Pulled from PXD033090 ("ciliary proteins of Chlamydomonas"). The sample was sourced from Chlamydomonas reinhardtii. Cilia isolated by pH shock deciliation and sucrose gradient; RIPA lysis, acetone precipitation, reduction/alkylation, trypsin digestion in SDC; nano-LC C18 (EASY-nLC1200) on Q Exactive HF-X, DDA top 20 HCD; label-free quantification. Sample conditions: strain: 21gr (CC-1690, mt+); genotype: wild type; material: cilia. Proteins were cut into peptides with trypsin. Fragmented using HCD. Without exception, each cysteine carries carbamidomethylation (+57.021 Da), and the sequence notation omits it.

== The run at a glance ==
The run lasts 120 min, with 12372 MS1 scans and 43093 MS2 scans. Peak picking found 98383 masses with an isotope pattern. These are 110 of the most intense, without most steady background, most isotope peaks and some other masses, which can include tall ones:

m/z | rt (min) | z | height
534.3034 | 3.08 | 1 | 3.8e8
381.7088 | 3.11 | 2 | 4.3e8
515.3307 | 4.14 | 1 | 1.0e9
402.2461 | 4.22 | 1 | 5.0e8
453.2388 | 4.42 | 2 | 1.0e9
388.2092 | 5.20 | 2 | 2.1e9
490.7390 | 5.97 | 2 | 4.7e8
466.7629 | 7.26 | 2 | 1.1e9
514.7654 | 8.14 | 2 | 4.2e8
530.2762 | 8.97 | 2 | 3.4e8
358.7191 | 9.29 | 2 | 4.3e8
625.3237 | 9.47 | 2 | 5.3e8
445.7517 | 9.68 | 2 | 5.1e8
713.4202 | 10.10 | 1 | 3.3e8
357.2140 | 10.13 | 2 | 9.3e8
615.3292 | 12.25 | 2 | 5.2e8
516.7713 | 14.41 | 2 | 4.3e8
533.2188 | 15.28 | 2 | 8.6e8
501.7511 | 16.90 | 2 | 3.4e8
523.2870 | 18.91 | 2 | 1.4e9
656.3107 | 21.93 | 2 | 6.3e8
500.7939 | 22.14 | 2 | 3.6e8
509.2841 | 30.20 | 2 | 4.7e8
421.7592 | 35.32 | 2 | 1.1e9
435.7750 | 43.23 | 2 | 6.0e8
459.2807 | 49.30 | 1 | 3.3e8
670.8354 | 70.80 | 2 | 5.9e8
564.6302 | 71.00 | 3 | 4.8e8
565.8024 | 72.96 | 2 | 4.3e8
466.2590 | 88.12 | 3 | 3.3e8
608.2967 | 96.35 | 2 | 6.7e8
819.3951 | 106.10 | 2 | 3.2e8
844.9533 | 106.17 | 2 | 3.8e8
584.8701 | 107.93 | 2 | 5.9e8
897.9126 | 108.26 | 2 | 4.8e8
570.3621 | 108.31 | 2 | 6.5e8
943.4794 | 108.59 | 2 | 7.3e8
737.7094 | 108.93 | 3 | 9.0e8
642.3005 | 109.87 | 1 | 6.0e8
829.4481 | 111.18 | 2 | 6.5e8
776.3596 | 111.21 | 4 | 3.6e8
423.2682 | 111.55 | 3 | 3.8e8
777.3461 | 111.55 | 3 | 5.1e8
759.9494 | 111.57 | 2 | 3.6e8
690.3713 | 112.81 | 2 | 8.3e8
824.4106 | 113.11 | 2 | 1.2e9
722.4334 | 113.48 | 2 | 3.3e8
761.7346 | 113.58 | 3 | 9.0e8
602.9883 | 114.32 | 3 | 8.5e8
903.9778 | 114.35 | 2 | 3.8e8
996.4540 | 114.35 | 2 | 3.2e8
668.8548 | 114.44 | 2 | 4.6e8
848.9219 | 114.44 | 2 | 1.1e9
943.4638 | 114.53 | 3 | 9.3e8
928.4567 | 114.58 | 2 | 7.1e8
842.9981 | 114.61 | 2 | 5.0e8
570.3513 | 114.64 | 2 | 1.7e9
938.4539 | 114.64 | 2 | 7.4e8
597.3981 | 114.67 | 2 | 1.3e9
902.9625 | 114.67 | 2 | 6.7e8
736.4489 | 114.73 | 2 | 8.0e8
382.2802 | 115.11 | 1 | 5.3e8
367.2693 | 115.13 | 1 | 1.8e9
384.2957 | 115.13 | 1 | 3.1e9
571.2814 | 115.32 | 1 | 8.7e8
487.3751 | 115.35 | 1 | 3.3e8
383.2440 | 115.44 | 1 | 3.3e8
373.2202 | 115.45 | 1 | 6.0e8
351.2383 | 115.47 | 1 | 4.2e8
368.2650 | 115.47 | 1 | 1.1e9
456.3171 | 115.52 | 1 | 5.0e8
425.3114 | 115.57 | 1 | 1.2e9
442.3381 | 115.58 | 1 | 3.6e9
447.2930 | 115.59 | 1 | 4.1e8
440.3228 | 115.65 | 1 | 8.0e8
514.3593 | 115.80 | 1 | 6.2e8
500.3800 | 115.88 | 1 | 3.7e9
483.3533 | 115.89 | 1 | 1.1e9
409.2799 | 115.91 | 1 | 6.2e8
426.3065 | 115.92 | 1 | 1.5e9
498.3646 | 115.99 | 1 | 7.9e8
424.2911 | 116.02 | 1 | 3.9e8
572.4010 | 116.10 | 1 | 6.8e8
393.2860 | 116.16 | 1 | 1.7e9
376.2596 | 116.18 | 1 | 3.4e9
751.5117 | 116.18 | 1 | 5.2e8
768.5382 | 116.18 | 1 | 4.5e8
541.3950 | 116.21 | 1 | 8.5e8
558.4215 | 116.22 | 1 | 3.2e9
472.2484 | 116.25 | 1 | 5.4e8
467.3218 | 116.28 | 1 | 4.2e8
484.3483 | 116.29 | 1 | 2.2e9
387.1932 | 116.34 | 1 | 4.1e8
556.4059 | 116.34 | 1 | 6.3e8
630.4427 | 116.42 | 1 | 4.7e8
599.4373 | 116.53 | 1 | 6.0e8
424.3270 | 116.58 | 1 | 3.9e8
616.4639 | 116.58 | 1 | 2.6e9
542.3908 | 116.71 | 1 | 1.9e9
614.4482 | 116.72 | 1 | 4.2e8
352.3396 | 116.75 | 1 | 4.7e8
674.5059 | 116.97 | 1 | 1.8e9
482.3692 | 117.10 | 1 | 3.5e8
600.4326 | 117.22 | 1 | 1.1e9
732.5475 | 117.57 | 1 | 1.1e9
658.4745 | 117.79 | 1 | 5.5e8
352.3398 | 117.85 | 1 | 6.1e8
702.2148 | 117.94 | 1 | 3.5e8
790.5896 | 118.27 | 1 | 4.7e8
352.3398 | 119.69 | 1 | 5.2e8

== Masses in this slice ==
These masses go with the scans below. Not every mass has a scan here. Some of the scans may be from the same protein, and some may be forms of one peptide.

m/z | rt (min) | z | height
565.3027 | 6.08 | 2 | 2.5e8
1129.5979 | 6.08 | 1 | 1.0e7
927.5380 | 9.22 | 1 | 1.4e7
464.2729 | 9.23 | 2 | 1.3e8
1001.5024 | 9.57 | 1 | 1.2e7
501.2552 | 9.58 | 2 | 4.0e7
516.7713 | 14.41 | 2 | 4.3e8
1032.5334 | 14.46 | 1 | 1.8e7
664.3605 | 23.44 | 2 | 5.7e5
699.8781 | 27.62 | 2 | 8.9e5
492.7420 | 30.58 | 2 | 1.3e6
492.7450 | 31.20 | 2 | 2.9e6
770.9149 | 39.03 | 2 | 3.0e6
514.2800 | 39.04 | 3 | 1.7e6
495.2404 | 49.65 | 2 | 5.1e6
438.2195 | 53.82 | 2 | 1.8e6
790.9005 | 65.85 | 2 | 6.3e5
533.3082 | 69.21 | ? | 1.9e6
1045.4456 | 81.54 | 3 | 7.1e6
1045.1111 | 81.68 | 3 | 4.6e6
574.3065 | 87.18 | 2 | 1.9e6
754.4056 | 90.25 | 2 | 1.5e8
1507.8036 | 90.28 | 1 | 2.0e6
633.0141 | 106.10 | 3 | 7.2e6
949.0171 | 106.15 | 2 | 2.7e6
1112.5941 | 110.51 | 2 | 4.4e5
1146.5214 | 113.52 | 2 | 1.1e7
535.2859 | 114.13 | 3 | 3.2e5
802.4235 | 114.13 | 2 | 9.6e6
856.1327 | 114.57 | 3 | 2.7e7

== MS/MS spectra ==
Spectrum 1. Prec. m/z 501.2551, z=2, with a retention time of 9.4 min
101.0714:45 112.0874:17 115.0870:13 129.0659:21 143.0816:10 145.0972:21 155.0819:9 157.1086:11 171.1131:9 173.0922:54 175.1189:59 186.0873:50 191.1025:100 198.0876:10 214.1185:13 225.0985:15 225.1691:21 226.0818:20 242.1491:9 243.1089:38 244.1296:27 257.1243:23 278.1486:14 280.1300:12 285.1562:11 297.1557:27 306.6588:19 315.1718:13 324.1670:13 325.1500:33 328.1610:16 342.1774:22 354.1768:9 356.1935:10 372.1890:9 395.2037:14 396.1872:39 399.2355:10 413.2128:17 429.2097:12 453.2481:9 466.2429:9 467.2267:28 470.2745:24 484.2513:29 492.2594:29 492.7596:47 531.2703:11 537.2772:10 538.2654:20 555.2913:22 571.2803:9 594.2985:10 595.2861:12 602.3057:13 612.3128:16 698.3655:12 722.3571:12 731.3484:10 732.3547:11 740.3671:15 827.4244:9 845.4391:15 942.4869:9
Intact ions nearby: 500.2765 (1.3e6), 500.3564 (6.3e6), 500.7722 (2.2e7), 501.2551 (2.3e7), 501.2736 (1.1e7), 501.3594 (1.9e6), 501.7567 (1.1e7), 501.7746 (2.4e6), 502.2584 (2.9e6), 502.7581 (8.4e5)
Fragment assignments:
ion	m/z
y2	191.1025
y2-H2O	173.0922
int(GQ)	186.0873
a1	101.0714
b4-NH3	396.1872
b2	243.1089
b3-NH3	325.1500
b5	484.2513
b5-NH3	467.2267
y3-H2O	244.1296
int(AGQ)	257.1243
b3	342.1774
b6	555.2913
int(AG)	129.0659
b6-NH3	538.2654
b2-NH3	226.0818
b4	413.2128
int(AAGQ)	328.1610
b7	612.3128
b8	740.3671
b2-H2O	225.0985
b4-H2O	395.2037
int(NV)	214.1185
int(AA-CO)	115.0870
b3-H2O	324.1670
y5-H2O	429.2097
b8-H2O	722.3571
b7-NH3	595.2861
int(NVA)	285.1562
b7-H2O	594.2985
int(AA)	143.0816
b6-H2O	537.2772
int(NVAA)	356.1935
int(VA)	171.1131
y4-H2O	372.1890
b5-H2O	466.2429
int(VAA)	242.1491
y7-H2O	571.2803
Proposed sequence: QNVAAAGQATA
Certainty: 99%

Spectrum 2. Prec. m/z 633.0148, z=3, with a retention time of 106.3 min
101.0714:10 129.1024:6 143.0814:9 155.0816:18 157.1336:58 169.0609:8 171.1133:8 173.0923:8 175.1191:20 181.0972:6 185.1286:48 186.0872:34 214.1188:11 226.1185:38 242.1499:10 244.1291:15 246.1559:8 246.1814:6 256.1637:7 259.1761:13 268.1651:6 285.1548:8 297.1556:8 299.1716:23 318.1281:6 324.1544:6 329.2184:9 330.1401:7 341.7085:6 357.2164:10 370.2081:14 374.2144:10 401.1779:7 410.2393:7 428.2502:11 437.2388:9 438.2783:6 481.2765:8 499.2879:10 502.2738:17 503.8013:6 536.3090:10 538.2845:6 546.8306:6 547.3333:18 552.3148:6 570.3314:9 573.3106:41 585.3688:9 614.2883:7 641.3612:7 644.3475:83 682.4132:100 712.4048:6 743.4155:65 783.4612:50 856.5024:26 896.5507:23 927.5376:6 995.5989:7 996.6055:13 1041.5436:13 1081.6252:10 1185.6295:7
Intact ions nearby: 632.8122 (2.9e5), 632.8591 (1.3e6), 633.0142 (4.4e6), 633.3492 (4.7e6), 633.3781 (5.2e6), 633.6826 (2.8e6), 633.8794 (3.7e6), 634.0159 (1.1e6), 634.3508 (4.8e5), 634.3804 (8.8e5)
Fragment assignments:
ion	m/z
y6	644.3475
y7	743.4155
int(AL-CO)	157.1336
int(AL)	185.1286
y5	573.3106
b3-H2O	226.1185
int(NA)	186.0872
y8	856.5024
int(NAL)	299.1716
y1	175.1191
b2-H2O	155.0816
y4	502.2738
b3	244.1291
int(VAAQ)	370.2081
int(AAA)	214.1188
b5	428.2502
int(VAA)	242.1499
b4	357.2164
b6	499.2879
y3	374.2144
immonium Q	101.0714
a4	329.2184
int(AA)	143.0814
y2	246.1559
b6-H2O	481.2765
b2	173.0923
int(VA)	171.1133
int(AAAA)	285.1548
y12	1185.6295
b5-H2O	410.2393
b8	641.3612
int(ALA)	256.1637
int(AGSN)	330.1401
y9	927.5376
b9	712.4048
b7-H2O	552.3148
Proposed sequence: ATALAAAAAGSNALVAAQQAR
Certainty: 99%

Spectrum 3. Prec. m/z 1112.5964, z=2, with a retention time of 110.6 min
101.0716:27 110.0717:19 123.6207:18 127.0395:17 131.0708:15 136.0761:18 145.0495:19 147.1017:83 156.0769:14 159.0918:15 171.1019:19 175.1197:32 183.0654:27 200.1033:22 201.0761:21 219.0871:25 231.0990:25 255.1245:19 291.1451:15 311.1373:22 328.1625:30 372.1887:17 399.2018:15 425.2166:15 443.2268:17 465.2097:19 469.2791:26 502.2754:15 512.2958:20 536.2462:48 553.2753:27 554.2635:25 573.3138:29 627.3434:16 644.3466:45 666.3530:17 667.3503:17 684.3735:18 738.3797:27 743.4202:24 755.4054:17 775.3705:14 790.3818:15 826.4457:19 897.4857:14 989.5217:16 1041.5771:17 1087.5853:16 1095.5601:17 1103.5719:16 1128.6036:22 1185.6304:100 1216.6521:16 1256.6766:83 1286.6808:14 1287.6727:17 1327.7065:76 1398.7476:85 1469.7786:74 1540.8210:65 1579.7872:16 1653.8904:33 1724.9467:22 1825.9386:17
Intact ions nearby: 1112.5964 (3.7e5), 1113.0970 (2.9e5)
Against scan 2, the neutral mass is about 327.16 Da heavier. Shared peaks include scan 2's y1, y4, y5, y6, y7 and y12. Moved by the same mass: that scan's b4 to 684.3735 (b7 here), b5 to 755.4054 (b8 here), b6 to 826.4457 (b9 here).
Fragment assignments:
ion	m/z
y12	1185.6304
y15	1398.7476
y13	1256.6766
y14	1327.7065
y16	1469.7786
y17	1540.8210
y6	644.3466
y18	1653.8904
y1	175.1197
b3	328.1625
y5	573.3138
b8-NH3	738.3797
a1	101.0716
b6-H2O	553.2753
b6-NH3	554.2635
y7	743.4202
b3-NH3	311.1373
y11	1128.6036
b2	200.1033
y19	1724.9467
b9	826.4457
b7	684.3735
b8	755.4054
b7-NH3	667.3503
int(AQAT)	372.1887
y10	1041.5771
b7-H2O	666.3530
parent-H2O^2	1103.5719
y4	502.2754
b4	399.2018
b10	897.4857
Proposed sequence: QAQATALAAAAAGSNALVAAQQAR
Certainty: 99%

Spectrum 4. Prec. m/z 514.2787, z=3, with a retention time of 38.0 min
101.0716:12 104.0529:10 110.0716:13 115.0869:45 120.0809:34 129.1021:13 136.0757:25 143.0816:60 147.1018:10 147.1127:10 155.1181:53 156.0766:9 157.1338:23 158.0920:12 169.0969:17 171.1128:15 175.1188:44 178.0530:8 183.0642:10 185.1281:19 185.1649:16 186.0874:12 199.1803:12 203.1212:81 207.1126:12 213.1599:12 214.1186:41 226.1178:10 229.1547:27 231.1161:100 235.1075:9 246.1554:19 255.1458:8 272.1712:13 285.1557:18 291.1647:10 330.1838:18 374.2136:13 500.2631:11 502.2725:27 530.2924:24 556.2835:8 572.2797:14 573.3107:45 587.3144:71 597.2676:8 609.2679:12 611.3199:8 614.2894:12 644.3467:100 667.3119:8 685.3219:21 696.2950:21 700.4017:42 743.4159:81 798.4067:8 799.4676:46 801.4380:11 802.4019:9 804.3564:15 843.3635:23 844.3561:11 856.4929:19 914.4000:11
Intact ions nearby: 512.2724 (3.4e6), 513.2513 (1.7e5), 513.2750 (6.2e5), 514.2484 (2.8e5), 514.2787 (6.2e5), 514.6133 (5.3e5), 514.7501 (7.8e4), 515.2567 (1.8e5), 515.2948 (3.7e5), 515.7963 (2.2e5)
Relative to scan 2, the neutral mass is about 356.21 Da lighter. The peaks in common include that scan's y1, y2, y3, y4, y5, y6, y7 and y8. Shifted by that mass: scan 2's b6 to 143.0816 (b2 here), b8 to 285.1557 (b4 here).
Fragment assignments:
ion	m/z
y6	644.3467
y7	743.4159
b2	143.0816
a2	115.0869
y5	573.3107
y1	175.1188
b3	214.1186
y4	502.2725
b9	685.3219
y8	856.4929
y2	246.1554
b4	285.1557
y3	374.2136
b8	614.2894
immonium Q	101.0716
y1-NH3	158.0920
b8-NH3	597.2676
b10	798.4067
y5-NH3	556.2835
b9-H2O	667.3119
Proposed sequence: AAAAAGSNALVAAQQAR
Certainty: 99%

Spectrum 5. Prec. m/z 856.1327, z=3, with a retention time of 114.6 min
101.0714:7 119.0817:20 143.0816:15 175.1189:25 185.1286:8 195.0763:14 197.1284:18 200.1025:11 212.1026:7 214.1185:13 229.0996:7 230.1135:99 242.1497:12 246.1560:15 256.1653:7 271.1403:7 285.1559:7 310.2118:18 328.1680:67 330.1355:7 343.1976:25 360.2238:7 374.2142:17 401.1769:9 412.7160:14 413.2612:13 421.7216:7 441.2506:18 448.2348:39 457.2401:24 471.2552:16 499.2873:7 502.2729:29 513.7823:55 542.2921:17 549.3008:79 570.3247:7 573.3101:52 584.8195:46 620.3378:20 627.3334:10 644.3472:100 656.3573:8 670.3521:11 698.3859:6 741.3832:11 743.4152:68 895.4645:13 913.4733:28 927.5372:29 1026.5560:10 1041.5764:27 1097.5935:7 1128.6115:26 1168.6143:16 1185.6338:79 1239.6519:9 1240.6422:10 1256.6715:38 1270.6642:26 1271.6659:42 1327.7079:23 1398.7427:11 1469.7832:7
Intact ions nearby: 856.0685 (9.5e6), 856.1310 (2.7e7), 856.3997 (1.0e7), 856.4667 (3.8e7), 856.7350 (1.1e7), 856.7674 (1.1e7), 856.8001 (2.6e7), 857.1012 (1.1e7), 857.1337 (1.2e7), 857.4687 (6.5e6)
Compared with scan 3, this peptide measures about 342.20 Da heavier. The peaks in common include scan 3's y7, y10, y11, y12, y13, y14, y15 and y16. Shifted by that mass: scan 3's b2 to 542.2921 (b5 here), b3 to 670.3521 (b6 here), b4 to 741.3832 (b7 here), b7 to 1026.5560 (b10 here), b8 to 1097.5935 (b11 here).
Fragment assignments:
ion	m/z
y6	644.3472
b2	230.1135
y12	1185.6338
y7	743.4152
y5	573.3101
y13	1256.6715
y9	927.5372
y4	502.2729
b9	913.4733
y10	1041.5764
y11	1128.6115
b3	343.1976
y1	175.1189
y14	1327.7079
b5	542.2921
y3	374.2142
b4	471.2552
y2	246.1560
int(AA)	143.0816
b9-H2O	895.4645
int(AAA)	214.1185
int(QL)	242.1497
b7	741.3832
b6	670.3521
y15	1398.7427
int(QA)	200.1025
b10	1026.5560
int(AL)	185.1286
b11	1097.5935
int(AAAA)	285.1559
b2-H2O	212.1026
int(AQA)	271.1403
int(ALA)	256.1653
immonium Q	101.0714
y16	1469.7832
Proposed sequence: TQLQAQATALAAAAAGSNALVAAQQAR
Certainty: 99%

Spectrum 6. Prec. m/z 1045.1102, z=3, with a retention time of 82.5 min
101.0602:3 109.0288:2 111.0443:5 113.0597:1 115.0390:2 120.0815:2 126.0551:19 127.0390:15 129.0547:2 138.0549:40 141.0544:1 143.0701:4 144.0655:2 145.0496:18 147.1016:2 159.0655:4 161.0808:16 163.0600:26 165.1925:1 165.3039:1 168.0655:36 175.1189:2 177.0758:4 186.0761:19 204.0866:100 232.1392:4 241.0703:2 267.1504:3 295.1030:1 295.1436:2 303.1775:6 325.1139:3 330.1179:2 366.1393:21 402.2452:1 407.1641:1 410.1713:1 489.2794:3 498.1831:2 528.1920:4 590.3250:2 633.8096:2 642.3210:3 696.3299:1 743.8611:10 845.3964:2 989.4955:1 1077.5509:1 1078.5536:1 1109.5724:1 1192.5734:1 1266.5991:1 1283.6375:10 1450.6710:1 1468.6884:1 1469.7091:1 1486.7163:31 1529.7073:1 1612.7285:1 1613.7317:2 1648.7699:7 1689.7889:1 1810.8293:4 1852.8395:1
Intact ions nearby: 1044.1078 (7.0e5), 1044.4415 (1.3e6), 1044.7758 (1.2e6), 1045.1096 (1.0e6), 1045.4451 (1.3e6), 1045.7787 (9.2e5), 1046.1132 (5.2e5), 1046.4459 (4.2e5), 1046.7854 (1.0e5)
Fragment assignments:
ion	m/z
HexNAc oxonium	204.0866
HexNAc fragment oxonium	138.0549
HexNAc-2H2O oxonium	168.0655
Y1	1486.7163
HexHexNAc oxonium	366.1393
HexNAc-H2O oxonium	186.0761
Y0	1283.6375
Y1^2	743.8611
y3	303.1775
Hex2HexNAc oxonium	528.1920
y2	232.1392
y5	489.2794
a2	267.1504
Y0^2	642.3210
HexNAc fragment oxonium	144.0655
Y2^2	845.3964
y6	590.3250
immonium F	120.0815
b2	295.1436
y1	175.1189
y4	402.2452
y10	989.4955
b3	410.1713
Y2	1689.7889
Proposed sequence: FFDGLNTSVAGR, glycosylated (about 1849 Da of glycan, composition uncertain), taking the precursor as the M+1 isotope peak
Certainty: 90%

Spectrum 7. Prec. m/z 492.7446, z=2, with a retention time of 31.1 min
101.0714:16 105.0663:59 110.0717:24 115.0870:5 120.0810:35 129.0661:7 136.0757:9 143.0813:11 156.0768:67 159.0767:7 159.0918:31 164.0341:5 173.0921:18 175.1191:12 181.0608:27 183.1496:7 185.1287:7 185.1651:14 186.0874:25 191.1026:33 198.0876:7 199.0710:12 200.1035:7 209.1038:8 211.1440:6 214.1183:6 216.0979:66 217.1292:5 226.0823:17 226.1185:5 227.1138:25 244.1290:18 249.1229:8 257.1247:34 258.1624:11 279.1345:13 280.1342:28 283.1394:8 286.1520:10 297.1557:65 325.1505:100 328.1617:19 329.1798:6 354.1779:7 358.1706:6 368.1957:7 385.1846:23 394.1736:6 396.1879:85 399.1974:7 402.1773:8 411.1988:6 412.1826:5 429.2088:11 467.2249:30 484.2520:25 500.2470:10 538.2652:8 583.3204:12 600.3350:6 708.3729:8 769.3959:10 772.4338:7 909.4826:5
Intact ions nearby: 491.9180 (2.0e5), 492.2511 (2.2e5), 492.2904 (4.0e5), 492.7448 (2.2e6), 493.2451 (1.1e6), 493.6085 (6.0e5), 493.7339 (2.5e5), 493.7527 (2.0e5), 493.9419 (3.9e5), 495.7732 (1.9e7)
Against scan 1, the neutral mass is about 17.02 Da lighter. Shared peaks include scan 1's y2. Moved by the same mass: that scan's b2 to 226.0823, b3 to 325.1505, b4 to 396.1879, b5 to 467.2249, b6 to 538.2652.
Fragment assignments:
ion	m/z
b3	325.1505
b4	396.1879
a3	297.1557
int(AGQ)	257.1247
y2	191.1026
b5	467.2249
int(AAGQ)	328.1617
y2-H2O	173.0921
y3-H2O	244.1290
b2	226.0823
immonium Q	101.0714
y5-H2O	429.2088
y6-H2O	500.2470
b6	538.2652
a4	368.1957
a2	198.0876
int(AAG)	200.1035
int(AAA)	214.1183
int(GQAT)	358.1706
Proposed sequence: (pyro)-QNVAAAGQATA
Certainty: 90%

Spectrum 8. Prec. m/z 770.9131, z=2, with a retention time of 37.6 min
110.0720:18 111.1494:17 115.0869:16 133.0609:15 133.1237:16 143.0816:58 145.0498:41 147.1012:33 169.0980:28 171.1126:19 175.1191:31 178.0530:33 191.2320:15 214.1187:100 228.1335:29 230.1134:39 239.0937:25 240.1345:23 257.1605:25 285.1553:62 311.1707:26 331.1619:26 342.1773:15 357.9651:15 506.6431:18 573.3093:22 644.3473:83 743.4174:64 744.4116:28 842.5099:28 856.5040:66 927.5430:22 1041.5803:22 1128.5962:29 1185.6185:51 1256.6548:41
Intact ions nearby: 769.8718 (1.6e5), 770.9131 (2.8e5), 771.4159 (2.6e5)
The same neutral mass as scan 4, in a different charge state and at about the same time. Shared peaks include scan 4's b2, b3, b4, y1, y5, y6, y7 and y8.
Fragment assignments:
ion	m/z
b3	214.1187
y6	644.3473
y8	856.5040
y7	743.4174
b4	285.1553
b2	143.0816
y12	1185.6185
y1	175.1191
a4	257.1605
y5	573.3093
y10	1041.5803
y9	927.5430
int(VA)	171.1126
a2	115.0869
Proposed sequence: AAAAAGSNALVAAQQAR
Certainty: 99%

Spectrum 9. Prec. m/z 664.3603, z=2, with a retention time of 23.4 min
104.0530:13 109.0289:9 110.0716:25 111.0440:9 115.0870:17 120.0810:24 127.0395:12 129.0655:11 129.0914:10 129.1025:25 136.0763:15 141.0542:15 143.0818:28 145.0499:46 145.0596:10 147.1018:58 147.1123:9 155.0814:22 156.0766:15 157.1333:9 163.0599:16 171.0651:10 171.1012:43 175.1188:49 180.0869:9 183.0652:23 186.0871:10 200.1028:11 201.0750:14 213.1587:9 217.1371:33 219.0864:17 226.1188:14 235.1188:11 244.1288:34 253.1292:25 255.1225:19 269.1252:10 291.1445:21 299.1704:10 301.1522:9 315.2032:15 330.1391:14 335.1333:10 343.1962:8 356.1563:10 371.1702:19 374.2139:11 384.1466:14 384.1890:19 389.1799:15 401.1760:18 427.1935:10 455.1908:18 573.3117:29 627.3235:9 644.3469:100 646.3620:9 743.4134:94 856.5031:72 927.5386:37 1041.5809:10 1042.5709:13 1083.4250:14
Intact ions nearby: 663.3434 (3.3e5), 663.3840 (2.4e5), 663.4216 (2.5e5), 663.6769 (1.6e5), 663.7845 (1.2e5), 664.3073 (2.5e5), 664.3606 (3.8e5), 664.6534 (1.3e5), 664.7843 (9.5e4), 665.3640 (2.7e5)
Compared with scan 8, the neutral mass is about 213.11 Da lighter. Recurring here: that scan's b2, y1, y5, y6, y7, y8, y9 and y10.
Fragment assignments:
ion	m/z
y6	644.3469
y7	743.4134
y8	856.5031
y1	175.1188
y9	927.5386
y5	573.3117
b2	143.0818
b6-NH3	455.1908
b5	401.1760
a2	115.0870
b5-NH3	384.1466
int(AGSN)	330.1391
b3	200.1028
y3	374.2139
b4-H2O	269.1252
int(NAL)	299.1704
y10	1041.5809
y6-NH3	627.3235
Proposed sequence: AAGSNALVAAQQAR
Certainty: 99%

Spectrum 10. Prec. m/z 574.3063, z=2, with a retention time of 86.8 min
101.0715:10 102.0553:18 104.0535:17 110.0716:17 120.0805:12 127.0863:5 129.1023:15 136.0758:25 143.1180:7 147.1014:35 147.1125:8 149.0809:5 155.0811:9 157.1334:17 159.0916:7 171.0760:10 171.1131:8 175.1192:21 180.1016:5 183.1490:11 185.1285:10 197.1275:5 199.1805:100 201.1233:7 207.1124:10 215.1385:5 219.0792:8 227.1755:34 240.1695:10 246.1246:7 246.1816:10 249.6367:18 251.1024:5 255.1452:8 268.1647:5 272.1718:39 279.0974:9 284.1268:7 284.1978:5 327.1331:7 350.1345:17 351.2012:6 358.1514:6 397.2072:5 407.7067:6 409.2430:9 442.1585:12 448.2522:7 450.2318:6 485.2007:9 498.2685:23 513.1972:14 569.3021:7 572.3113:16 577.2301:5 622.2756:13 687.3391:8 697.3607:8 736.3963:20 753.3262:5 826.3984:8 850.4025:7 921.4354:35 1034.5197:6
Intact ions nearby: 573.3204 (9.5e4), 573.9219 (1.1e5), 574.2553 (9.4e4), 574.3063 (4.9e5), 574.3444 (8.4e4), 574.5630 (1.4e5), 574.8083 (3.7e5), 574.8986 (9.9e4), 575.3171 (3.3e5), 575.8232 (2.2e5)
Fragment assignments:
ion	m/z
a2	199.1805
y7	921.4354
b2	227.1755
immonium Y	136.0758
int(AYD)	350.1345
y4	572.3113
y1-H2O	129.1023
int(AYDY)	513.1972
int(YDY)	442.1585
y2	246.1816
y3	409.2430
y5	687.3391
y1	147.1125
y6	850.4025
y8	1034.5197
Proposed sequence: LLAYDYYVK
Certainty: 99%

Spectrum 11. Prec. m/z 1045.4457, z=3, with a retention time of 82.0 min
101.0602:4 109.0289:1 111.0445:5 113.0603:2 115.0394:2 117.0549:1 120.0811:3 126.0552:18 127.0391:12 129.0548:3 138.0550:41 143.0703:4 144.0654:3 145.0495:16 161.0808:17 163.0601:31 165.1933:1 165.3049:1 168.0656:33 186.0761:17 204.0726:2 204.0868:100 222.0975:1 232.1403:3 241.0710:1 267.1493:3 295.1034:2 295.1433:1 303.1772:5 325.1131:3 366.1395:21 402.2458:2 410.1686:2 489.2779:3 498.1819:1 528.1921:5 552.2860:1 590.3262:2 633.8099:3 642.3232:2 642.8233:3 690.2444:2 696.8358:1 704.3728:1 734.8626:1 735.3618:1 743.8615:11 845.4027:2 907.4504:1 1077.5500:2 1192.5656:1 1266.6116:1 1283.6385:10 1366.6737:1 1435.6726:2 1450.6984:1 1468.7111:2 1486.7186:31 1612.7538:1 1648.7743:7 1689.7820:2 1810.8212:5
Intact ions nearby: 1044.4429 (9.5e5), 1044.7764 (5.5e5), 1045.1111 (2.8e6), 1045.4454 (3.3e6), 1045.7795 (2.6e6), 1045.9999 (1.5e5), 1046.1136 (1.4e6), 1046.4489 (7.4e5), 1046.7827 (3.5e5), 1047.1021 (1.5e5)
Fragment assignments:
ion	m/z
HexNAc oxonium	204.0868
HexNAc fragment oxonium	138.0550
HexNAc-2H2O oxonium	168.0656
Y1	1486.7186
HexHexNAc oxonium	366.1395
HexNAc-H2O oxonium	186.0761
Y1^2	743.8615
Y0	1283.6385
y3	303.1772
Hex2HexNAc oxonium	528.1921
y2	232.1403
HexNAc fragment oxonium	144.0654
a2	267.1493
y5	489.2779
immonium F	120.0811
Y0^2 iso1	642.8233
Y0^2	642.3232
y6	590.3262
Y2^2	845.4027
y4	402.2458
Y2	1689.7820
b3	410.1686
b2	295.1433
y7	704.3728
Proposed sequence: FFDGLNTSVAGR plus an N-glycan near 1851 Da; its composition is open
Certainty: 90%

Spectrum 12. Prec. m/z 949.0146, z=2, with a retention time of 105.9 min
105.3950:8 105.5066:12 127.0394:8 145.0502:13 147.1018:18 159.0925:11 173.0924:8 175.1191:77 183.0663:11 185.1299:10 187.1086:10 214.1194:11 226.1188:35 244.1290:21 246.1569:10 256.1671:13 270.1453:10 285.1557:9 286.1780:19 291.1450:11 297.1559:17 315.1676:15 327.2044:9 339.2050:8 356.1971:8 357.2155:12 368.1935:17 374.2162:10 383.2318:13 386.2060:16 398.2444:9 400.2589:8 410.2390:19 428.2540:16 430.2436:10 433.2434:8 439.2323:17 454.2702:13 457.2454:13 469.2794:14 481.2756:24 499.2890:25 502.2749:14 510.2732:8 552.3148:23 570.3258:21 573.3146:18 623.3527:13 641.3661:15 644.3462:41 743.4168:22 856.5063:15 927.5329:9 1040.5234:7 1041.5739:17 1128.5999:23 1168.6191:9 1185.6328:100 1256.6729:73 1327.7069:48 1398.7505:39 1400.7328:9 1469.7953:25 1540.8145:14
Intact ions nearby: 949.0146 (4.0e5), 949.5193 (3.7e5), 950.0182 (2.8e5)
The same neutral mass as scan 2, at another charge and at about the same time. Recurring here: that scan's y3, y4, y5, y6, y7, y8, y9 and y12.
Fragment assignments:
ion	m/z
y12	1185.6328
y1	175.1191
y13	1256.6729
y14	1327.7069
y6	644.3462
y15	1398.7505
b3-H2O	226.1188
y16	1469.7953
b6	499.2890
b6-H2O	481.2756
b7-H2O	552.3148
y11	1128.5999
y7	743.4168
b7	570.3258
b3	244.1290
b5-H2O	410.2390
int(TAL)	286.1780
y5	573.3146
y10	1041.5739
b5	428.2540
int(SNAL)	386.2060
y8	856.5063
b8	641.3661
y17	1540.8145
y4	502.2749
b8-H2O	623.3527
int(ALA)	256.1671
b4	357.2155
int(AAA)	214.1194
int(AL)	185.1299
y2	246.1569
y3	374.2162
y12-NH3	1168.6191
int(AAAA)	285.1557
y9	927.5329
int(ALAA)	327.2044
b4-H2O	339.2050
a5	400.2589
b2	173.0924
Proposed sequence: ATALAAAAAGSNALVAAQQAR
Certainty: 99%

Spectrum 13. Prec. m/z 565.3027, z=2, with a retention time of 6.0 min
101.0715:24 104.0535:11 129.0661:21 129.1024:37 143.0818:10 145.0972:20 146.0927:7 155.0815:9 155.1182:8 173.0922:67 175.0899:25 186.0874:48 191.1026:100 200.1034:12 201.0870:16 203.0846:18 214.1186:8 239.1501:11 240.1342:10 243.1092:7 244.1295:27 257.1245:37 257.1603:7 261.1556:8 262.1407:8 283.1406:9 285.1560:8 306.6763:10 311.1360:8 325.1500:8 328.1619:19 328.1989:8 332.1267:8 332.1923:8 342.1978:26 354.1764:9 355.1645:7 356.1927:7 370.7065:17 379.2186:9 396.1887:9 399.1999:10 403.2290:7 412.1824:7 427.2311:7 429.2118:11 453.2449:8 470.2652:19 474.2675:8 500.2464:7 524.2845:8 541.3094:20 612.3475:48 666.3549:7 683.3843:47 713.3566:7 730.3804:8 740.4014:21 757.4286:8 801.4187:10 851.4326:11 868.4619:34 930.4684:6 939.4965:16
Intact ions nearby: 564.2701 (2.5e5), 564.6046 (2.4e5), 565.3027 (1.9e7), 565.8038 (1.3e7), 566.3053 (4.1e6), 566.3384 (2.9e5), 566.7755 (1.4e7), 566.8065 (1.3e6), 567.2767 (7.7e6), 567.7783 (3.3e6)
Relative to scan 1, this peptide measures about 128.10 Da heavier. The peaks in common include that scan's y2. Shifted by that mass: scan 1's b4 to 541.3094 (b5 here), b5 to 612.3475 (b6 here), b6 to 683.3843 (b7 here), b7 to 740.4014 (b8 here), b8 to 868.4619 (b9 here).
Fragment assignments:
ion	m/z
y2	191.1026
y2-H2O	173.0922
b6	612.3475
int(GQ)	186.0874
b7	683.3843
int(AGQ)	257.1245
b9	868.4619
y3-H2O	244.1295
b7^2	342.1978
immonium Q	101.0715
b8	740.4014
int(AG)	129.0661
b5	541.3094
int(AAGQ)	328.1619
b8^2	370.7065
b10	939.4965
int(QA)	200.1034
y5-H2O	429.2118
b9-NH3	851.4326
b2-H2O	239.1501
b6^2	306.6763
int(AA)	143.0818
b2-NH3	240.1342
b3-NH3	354.1764
y3	262.1407
int(NV)	214.1186
b4-NH3	453.2449
int(NVA)	285.1560
b5-NH3	524.2845
b2	257.1603
int(NVAA)	356.1927
y6-H2O	500.2464
b7-NH3	666.3549
int(QN)	243.1092
Proposed sequence: KQNVAAAGQATA
Certainty: 99%

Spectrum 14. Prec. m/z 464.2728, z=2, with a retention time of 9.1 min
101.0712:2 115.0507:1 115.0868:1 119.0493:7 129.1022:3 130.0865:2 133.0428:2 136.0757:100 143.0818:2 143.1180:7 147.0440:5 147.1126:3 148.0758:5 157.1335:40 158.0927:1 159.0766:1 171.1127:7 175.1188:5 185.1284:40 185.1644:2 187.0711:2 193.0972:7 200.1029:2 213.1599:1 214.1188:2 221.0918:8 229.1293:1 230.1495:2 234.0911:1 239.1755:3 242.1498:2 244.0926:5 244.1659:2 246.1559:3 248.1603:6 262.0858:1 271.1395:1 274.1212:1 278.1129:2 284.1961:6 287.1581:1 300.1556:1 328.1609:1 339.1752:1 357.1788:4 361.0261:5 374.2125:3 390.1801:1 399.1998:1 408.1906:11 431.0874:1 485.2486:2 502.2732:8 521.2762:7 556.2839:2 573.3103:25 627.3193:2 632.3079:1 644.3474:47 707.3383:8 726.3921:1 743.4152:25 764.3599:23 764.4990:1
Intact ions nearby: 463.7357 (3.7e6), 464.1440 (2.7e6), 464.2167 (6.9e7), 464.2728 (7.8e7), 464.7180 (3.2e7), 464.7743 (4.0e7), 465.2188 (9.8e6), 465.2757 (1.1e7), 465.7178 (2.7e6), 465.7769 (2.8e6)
Relative to scan 9, the neutral mass is about 400.18 Da lighter. Recurring here: that scan's y1, y3, y5, y6 and y7.
Fragment assignments:
ion	m/z
y6	644.3474
b2	185.1284
a2	157.1335
y5	573.3103
y7	743.4152
y4	502.2732
int(VA)	171.1127
int(VA-CO)	143.1180
b3	284.1961
y1	175.1188
y3	374.2125
y2	246.1559
int(LV-CO)	185.1644
int(AA)	143.0818
int(AQ)	200.1029
y4-NH3	485.2486
y6-NH3	627.3193
y5-NH3	556.2839
immonium Q	101.0712
int(VAA)	242.1498
int(LV)	213.1599
int(AAQ)	271.1395
y2-NH3	229.1293
y1-NH3	158.0927
y7-NH3	726.3921
y5^2	287.1581
int(AAQQ)	399.1998
int(AA-CO)	115.0868
int(AQQ)	328.1609
Proposed sequence: ALVAAQQAR
Certainty: 99%

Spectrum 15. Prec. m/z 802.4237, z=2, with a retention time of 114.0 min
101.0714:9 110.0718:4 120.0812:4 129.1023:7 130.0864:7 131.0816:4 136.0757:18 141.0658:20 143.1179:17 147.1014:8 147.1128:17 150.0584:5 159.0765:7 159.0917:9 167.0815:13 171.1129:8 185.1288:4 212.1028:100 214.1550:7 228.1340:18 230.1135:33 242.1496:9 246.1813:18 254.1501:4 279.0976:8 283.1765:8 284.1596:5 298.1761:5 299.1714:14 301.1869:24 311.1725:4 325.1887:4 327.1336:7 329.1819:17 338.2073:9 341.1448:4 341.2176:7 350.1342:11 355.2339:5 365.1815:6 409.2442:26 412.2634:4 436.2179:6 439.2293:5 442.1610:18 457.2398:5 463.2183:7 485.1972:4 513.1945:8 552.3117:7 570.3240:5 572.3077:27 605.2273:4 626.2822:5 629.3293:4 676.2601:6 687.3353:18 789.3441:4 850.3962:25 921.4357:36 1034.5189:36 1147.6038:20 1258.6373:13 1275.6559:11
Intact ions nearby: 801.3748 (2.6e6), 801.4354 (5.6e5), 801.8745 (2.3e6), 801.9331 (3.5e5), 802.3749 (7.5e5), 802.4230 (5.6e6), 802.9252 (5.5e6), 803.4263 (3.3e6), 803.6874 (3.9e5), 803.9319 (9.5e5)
Against scan 10, the neutral mass is about 456.23 Da heavier. The peaks in common include scan 10's y1, y2, y3, y4, y5, y6, y7 and y8.
Fragment assignments:
ion	m/z
b3-H2O	212.1028
y8	1034.5189
y7	921.4357
b3	230.1135
y4	572.3077
y3	409.2442
y6	850.3962
a4	301.1869
y9	1147.6038
b2-H2O	141.0658
int(YDY)	442.1610
int(VQ)	228.1340
y2	246.1813
y5	687.3353
immonium Y	136.0757
b4	329.1819
int(AV-CO)	143.1179
y1	147.1128
int(AVQ)	299.1714
y10-NH3	1258.6373
int(AYD)	350.1342
y10	1275.6559
immonium Q	101.0714
int(QL)	242.1496
int(YD)	279.0976
int(AV)	171.1129
int(AYDY)	513.1945
y1-NH3	130.0864
int(YY)	327.1336
b6-H2O	552.3117
y1-H2O	129.1023
int(LAYD)	463.2183
int(QL-CO)	214.1550
b2	159.0765
int(VQL)	341.2176
b5	457.2398
b6	570.3240
int(QLL)	355.2339
b5-H2O	439.2293
a2	131.0816
int(LA)	185.1288
y10-H2O^2	629.3293
int(YDYY)	605.2273
b4-H2O	311.1725
Proposed sequence: GTAVQLLAYDYYVK
Certainty: 99%

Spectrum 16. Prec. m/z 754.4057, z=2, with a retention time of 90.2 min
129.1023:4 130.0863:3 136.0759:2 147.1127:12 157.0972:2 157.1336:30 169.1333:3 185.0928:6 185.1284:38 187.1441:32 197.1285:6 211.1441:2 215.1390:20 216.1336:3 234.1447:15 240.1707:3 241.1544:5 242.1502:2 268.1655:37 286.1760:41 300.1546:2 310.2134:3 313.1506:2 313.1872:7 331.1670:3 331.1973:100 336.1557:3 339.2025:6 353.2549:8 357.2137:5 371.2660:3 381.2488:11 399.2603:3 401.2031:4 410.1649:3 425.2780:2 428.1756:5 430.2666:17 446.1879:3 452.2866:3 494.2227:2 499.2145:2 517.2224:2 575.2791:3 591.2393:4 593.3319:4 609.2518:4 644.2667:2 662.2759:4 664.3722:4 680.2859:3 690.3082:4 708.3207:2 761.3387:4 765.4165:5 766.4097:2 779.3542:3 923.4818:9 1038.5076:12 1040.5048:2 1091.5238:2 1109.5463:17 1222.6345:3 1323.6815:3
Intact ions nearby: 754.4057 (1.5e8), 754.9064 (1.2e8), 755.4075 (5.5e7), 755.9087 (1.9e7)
Fragment assignments:
ion	m/z
y3	331.1973
b3	286.1760
b2	185.1284
b3-H2O	268.1655
int(LT-CO)	187.1441
a2	157.1336
int(LT)	215.1390
y4	430.2666
y11	1109.5463
y2	234.1447
y10	1038.5076
y1	147.1127
b4-H2O	381.2488
y9	923.4818
y3-H2O	313.1872
int(VP)	197.1285
int(PS)	185.0928
y7	765.4165
y5	593.3319
y1-H2O	129.1023
int(TLAD)	401.2031
y6	664.3722
int(VP-CO)	169.1333
y2-H2O	216.1336
y12	1222.6345
b4	399.2603
y1-NH3	130.0863
int(TAY)	336.1557
y13	1323.6815
b5-H2O	452.2866
a4	371.2660
immonium Y	136.0759
int(PS-CO)	157.0972
int(LAD)	300.1546
Proposed sequence: ALTLADGTTAYVPSK
Certainty: 99%

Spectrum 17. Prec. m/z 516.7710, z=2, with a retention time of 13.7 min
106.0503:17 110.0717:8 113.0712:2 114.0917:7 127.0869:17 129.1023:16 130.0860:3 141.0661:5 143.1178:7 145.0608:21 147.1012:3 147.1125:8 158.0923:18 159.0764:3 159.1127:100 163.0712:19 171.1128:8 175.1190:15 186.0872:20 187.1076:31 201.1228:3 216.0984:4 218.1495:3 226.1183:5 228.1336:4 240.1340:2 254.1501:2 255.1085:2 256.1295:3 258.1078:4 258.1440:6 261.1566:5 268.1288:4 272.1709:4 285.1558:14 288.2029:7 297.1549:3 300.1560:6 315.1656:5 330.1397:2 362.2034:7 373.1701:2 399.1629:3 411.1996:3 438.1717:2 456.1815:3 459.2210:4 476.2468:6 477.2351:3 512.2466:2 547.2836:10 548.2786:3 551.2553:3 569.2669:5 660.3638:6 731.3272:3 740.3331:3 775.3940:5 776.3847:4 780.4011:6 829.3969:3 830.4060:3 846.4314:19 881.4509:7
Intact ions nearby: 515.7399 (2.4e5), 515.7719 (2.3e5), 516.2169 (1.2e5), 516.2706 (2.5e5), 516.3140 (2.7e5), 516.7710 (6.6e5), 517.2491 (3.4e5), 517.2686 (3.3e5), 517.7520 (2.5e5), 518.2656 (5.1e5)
Fragment assignments:
ion	m/z
a2	159.1127
b2	187.1076
int(AN)	186.0872
y8	846.4314
int(AN-CO)	158.0923
y1-H2O	129.1023
y5	547.2836
y1	147.1125
int(VA)	171.1128
int(VA-CO)	143.1178
y3	362.2034
y6	660.3638
int(ADL)	300.1560
b3	258.1440
y4	476.2468
y2	261.1566
y7	775.3940
int(NT)	216.0984
y4-NH3	459.2210
y1-NH3	130.0860
y8-NH3	829.3969
b3-H2O	240.1340
int(NTN)	330.1397
b4	373.1701
Proposed sequence: SVADLANTNK
Certainty: 99%

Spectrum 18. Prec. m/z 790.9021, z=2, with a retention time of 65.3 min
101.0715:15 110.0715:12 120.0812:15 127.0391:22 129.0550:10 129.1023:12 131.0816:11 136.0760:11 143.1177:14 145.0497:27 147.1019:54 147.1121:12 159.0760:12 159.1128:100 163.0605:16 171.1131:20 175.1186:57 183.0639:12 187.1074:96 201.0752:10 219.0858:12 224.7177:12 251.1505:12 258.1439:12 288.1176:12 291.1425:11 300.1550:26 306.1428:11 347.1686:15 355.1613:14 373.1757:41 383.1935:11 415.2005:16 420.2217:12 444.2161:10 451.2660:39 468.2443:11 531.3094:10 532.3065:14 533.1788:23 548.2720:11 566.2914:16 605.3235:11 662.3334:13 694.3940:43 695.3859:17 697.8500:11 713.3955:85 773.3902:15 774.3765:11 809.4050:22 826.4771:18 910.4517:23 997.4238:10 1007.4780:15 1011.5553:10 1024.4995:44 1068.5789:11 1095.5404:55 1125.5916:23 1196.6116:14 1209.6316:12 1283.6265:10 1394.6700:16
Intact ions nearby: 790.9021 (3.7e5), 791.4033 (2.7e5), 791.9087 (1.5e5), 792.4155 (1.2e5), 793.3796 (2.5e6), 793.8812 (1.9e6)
Against scan 17, this peptide measures about 548.26 Da heavier. Recurring here: that scan's b2, b3 and b4. Moved by the same mass: that scan's y2 to 809.4050 (y6 here), y3 to 910.4517 (y7 here), y4 to 1024.4995 (y8 here), y5 to 1095.5404 (y9 here), y8 to 1394.6700 (y12 here).
Fragment assignments:
ion	m/z
a2	159.1128
b2	187.1074
y1	175.1186
y9	1095.5404
y8	1024.4995
y5	694.3940
b4	373.1757
y3	451.2660
int(ADL)	300.1550
y7	910.4517
y6	809.4050
int(VA)	171.1131
y4	566.2914
y12	1394.6700
y8-NH3	1007.4780
b4-H2O	355.1613
int(VA-CO)	143.1177
y11^2	662.3334
b3	258.1439
y9^2	548.2720
immonium Y	136.0760
y12^2	697.8500
b5-H2O	468.2443
Proposed sequence: SVADLANTN(deam)KDYLR
Certainty: 99%

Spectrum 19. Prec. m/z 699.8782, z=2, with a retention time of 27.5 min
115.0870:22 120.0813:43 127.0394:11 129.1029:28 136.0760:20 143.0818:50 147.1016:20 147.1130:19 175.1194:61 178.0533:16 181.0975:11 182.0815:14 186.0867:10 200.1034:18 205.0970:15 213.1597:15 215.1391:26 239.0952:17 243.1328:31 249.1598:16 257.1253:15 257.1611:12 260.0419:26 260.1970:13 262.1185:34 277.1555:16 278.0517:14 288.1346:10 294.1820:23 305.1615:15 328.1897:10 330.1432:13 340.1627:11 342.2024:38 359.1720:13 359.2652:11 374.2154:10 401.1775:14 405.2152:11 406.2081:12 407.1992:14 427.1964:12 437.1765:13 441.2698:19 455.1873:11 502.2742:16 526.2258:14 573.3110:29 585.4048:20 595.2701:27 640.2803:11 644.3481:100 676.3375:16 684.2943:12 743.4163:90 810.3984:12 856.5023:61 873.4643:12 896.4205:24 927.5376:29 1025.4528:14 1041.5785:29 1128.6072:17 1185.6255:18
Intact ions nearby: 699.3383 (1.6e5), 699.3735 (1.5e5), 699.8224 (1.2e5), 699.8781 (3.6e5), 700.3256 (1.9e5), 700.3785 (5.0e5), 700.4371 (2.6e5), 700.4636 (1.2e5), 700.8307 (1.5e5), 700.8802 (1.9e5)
Relative to scan 9, the neutral mass is about 71.04 Da heavier. The peaks in common include scan 9's y1, y3, y5, y6, y7, y8, y9 and y10.
Fragment assignments:
ion	m/z
y6	644.3481
y7	743.4163
y1	175.1194
y8	856.5023
b2	143.0818
y5	573.3110
y9	927.5376
y10	1041.5785
a2	115.0870
y12	1185.6255
int(AQ)	200.1034
y11	1128.6072
y4	502.2742
int(LV)	213.1597
int(QQ)	257.1253
b7-NH3	526.2258
int(AGSN)	330.1432
b6-NH3	455.1873
b5-H2O	340.1627
y3	374.2154
int(NA)	186.0867
Proposed sequence: AAAGSNALVAAQQAR
Certainty: 99%

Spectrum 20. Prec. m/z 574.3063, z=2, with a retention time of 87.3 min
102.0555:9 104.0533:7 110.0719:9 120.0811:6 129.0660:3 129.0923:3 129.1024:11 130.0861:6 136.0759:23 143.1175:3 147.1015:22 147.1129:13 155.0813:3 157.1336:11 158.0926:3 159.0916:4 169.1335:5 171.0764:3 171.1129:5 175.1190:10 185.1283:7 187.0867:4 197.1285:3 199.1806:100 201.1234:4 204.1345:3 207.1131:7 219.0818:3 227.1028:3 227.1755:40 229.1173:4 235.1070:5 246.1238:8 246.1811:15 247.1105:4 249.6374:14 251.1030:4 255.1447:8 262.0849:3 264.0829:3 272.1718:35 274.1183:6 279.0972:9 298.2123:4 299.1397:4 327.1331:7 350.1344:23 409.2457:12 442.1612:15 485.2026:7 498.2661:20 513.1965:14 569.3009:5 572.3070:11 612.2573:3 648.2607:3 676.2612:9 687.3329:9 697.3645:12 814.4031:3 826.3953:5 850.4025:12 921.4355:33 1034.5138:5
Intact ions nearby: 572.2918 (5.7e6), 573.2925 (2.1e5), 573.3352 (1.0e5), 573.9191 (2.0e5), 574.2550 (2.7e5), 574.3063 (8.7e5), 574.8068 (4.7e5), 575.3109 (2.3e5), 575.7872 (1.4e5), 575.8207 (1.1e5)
The same precursor as scan 10. Recurring here: scan 10's y1, y2, y3, y4, y5, y6, y7 and y8.
Fragment assignments:
ion	m/z
a2	199.1806
b2	227.1755
y7	921.4355
immonium Y	136.0759
int(AYD)	350.1344
y2	246.1811
int(YDY)	442.1612
int(AYDY)	513.1965
y1	147.1129
y6	850.4025
y3	409.2457
int(LA-CO)	157.1336
y4	572.3070
y1-H2O	129.1024
y5	687.3329
int(YD)	279.0972
int(LA)	185.1283
int(YY)	327.1331
int(AY-CO)	207.1131
y1-NH3	130.0861
int(AY)	235.1070
y8	1034.5138
b3	298.2123
int(YD-CO)	251.1030
int(YY-CO)	299.1397
Proposed sequence: LLAYDYYVK
Certainty: 99%

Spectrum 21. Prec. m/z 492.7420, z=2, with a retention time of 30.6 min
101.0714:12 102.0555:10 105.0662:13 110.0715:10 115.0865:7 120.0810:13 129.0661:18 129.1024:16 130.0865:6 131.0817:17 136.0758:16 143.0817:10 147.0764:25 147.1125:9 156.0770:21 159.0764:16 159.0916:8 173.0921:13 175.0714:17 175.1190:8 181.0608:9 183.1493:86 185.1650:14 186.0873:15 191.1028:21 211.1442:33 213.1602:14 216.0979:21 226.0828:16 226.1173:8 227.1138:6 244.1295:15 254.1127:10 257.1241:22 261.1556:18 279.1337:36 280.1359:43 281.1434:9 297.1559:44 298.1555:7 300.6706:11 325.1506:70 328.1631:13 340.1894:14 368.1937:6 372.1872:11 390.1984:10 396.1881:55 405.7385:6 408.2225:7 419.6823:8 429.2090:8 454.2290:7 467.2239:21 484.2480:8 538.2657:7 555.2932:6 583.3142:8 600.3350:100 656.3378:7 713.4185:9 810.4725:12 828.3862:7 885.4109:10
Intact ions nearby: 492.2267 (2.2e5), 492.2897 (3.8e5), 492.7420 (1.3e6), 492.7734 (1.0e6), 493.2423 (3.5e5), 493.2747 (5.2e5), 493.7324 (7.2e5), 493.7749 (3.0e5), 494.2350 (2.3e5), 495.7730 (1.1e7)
Same precursor as scan 7. Shared peaks include scan 7's b2, b3, b4, b5, b6 and y2.
Fragment assignments:
ion	m/z
b3	325.1506
b4	396.1881
a3	297.1559
int(AGQ)	257.1241
y2	191.1028
b5	467.2239
b2	226.0828
y3-H2O	244.1295
int(AAGQ)	328.1631
y2-H2O	173.0921
immonium Q	101.0714
y4-H2O	372.1872
y4	390.1984
y5-H2O	429.2090
b6	538.2657
a4	368.1937
Proposed sequence: (pyro)-QNVAAAGQATA
Certainty: 99%

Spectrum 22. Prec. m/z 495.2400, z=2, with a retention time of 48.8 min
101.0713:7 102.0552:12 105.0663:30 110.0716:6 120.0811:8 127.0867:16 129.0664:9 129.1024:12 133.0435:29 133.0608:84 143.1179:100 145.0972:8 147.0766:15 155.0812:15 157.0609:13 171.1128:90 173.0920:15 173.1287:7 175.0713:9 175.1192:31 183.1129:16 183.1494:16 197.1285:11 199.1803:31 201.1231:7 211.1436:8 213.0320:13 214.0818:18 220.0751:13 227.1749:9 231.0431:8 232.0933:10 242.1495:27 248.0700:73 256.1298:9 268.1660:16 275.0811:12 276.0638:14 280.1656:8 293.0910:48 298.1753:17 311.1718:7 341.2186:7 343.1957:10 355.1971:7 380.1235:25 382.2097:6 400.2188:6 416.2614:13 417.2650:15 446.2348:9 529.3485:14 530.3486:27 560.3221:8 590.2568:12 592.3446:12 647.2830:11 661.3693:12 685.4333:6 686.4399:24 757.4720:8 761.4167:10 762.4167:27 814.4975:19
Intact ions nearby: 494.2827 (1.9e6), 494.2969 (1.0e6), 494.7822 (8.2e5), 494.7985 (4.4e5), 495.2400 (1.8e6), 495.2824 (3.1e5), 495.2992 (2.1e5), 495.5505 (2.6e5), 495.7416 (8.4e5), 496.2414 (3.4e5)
Fragment assignments:
ion	m/z
a2	143.1179
b2	171.1128
y1	133.0608
y2	293.0910
immonium C(cam)	133.0435
b3	242.1495
y3	380.1235
int(PLS)	298.1753
int(GPL)	268.1660
y2-NH3	276.0638
y5	590.2568
y2-H2O	275.0811
b7-H2O	592.3446
y6	647.2830
b4	343.1957
int(TGP)	256.1298
int(PLS-H2O)	280.1656
int(GPLS)	355.1971
b5	400.2188
b5-H2O	382.2097
Proposed sequence: GLATGPLSCN
Certainty: 99%

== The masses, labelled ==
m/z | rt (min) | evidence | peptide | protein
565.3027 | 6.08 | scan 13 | KQNVAAAGQATA | Uncharacterized protein (A0A2K3DCH9)
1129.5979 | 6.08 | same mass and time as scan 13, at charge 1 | KQNVAAAGQATA | Uncharacterized protein (A0A2K3DCH9)
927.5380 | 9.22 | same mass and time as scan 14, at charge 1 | ALVAAQQAR | Uncharacterized protein (A0A2K3DCH9)
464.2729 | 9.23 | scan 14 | ALVAAQQAR | Uncharacterized protein (A0A2K3DCH9)
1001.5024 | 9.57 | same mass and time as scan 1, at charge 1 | QNVAAAGQATA | Uncharacterized protein (A0A2K3DCH9)
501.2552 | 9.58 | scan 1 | QNVAAAGQATA | Uncharacterized protein (A0A2K3DCH9)
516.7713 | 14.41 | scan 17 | SVADLANTNK | Uncharacterized protein (A0A2K3DCH9)
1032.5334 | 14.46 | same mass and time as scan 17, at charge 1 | SVADLANTNK | Uncharacterized protein (A0A2K3DCH9)
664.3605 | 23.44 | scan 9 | AAGSNALVAAQQAR | Uncharacterized protein (A0A2K3DCH9)
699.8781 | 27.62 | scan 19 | AAAGSNALVAAQQAR | Uncharacterized protein (A0A2K3DCH9)
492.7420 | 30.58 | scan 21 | (pyro)-QNVAAAGQATA | Uncharacterized protein (A0A2K3DCH9)
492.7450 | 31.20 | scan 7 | (pyro)-QNVAAAGQATA | Uncharacterized protein (A0A2K3DCH9)
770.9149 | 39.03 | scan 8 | AAAAAGSNALVAAQQAR | Uncharacterized protein (A0A2K3DCH9)
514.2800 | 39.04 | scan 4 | AAAAAGSNALVAAQQAR | Uncharacterized protein (A0A2K3DCH9)
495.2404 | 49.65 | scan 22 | GLATGPLSCN | Uncharacterized protein (A0A2K3DCH9)
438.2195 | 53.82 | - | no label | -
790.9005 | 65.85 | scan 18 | SVADLANTN(deam)KDYLR | Uncharacterized protein (A0A2K3DCH9)
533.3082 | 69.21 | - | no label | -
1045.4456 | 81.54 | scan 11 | FFDGLNTSVAGR, glycosylated (about 1851 Da of glycan, composition uncertain) | Uncharacterized protein (A0A2K3DCH9)
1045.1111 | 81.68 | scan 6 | FFDGLNTSVAGR, glycosylated (about 1849 Da of glycan, composition uncertain), taking the precursor as the M+1 isotope peak | Uncharacterized protein (A0A2K3DCH9)
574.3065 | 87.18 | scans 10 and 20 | LLAYDYYVK | Uncharacterized protein (A0A2K3DCH9)
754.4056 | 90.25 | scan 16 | ALTLADGTTAYVPSK | Uncharacterized protein (A0A2K3DCH9)
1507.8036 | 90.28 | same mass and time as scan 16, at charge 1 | ALTLADGTTAYVPSK | Uncharacterized protein (A0A2K3DCH9)
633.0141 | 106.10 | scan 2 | ATALAAAAAGSNALVAAQQAR | Uncharacterized protein (A0A2K3DCH9)
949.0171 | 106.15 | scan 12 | ATALAAAAAGSNALVAAQQAR | Uncharacterized protein (A0A2K3DCH9)
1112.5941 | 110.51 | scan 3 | QAQATALAAAAAGSNALVAAQQAR | Uncharacterized protein (A0A2K3DCH9)
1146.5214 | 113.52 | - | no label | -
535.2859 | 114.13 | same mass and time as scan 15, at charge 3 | GTAVQLLAYDYYVK | Uncharacterized protein (A0A2K3DCH9)
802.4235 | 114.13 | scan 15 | GTAVQLLAYDYYVK | Uncharacterized protein (A0A2K3DCH9)
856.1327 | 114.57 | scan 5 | TQLQAQATALAAAAAGSNALVAAQQAR | Uncharacterized protein (A0A2K3DCH9)

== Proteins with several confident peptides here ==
- Scans 1, 2, 3, 4, 5, 6, 7, 8, 9, 10, 11, 12, 13, 14, 15, 16, 17, 18, 19, 20, 21 and 22: 16 peptides of Uncharacterized protein (CHLRE_09g392867v5, A0A2K3DCH9). These scans cover residues 3845-3859, 4002-4011, 4084-4097, 4109-4122, 4151-4162, 4228-4254 and 4378-4389 of its 4389 residues.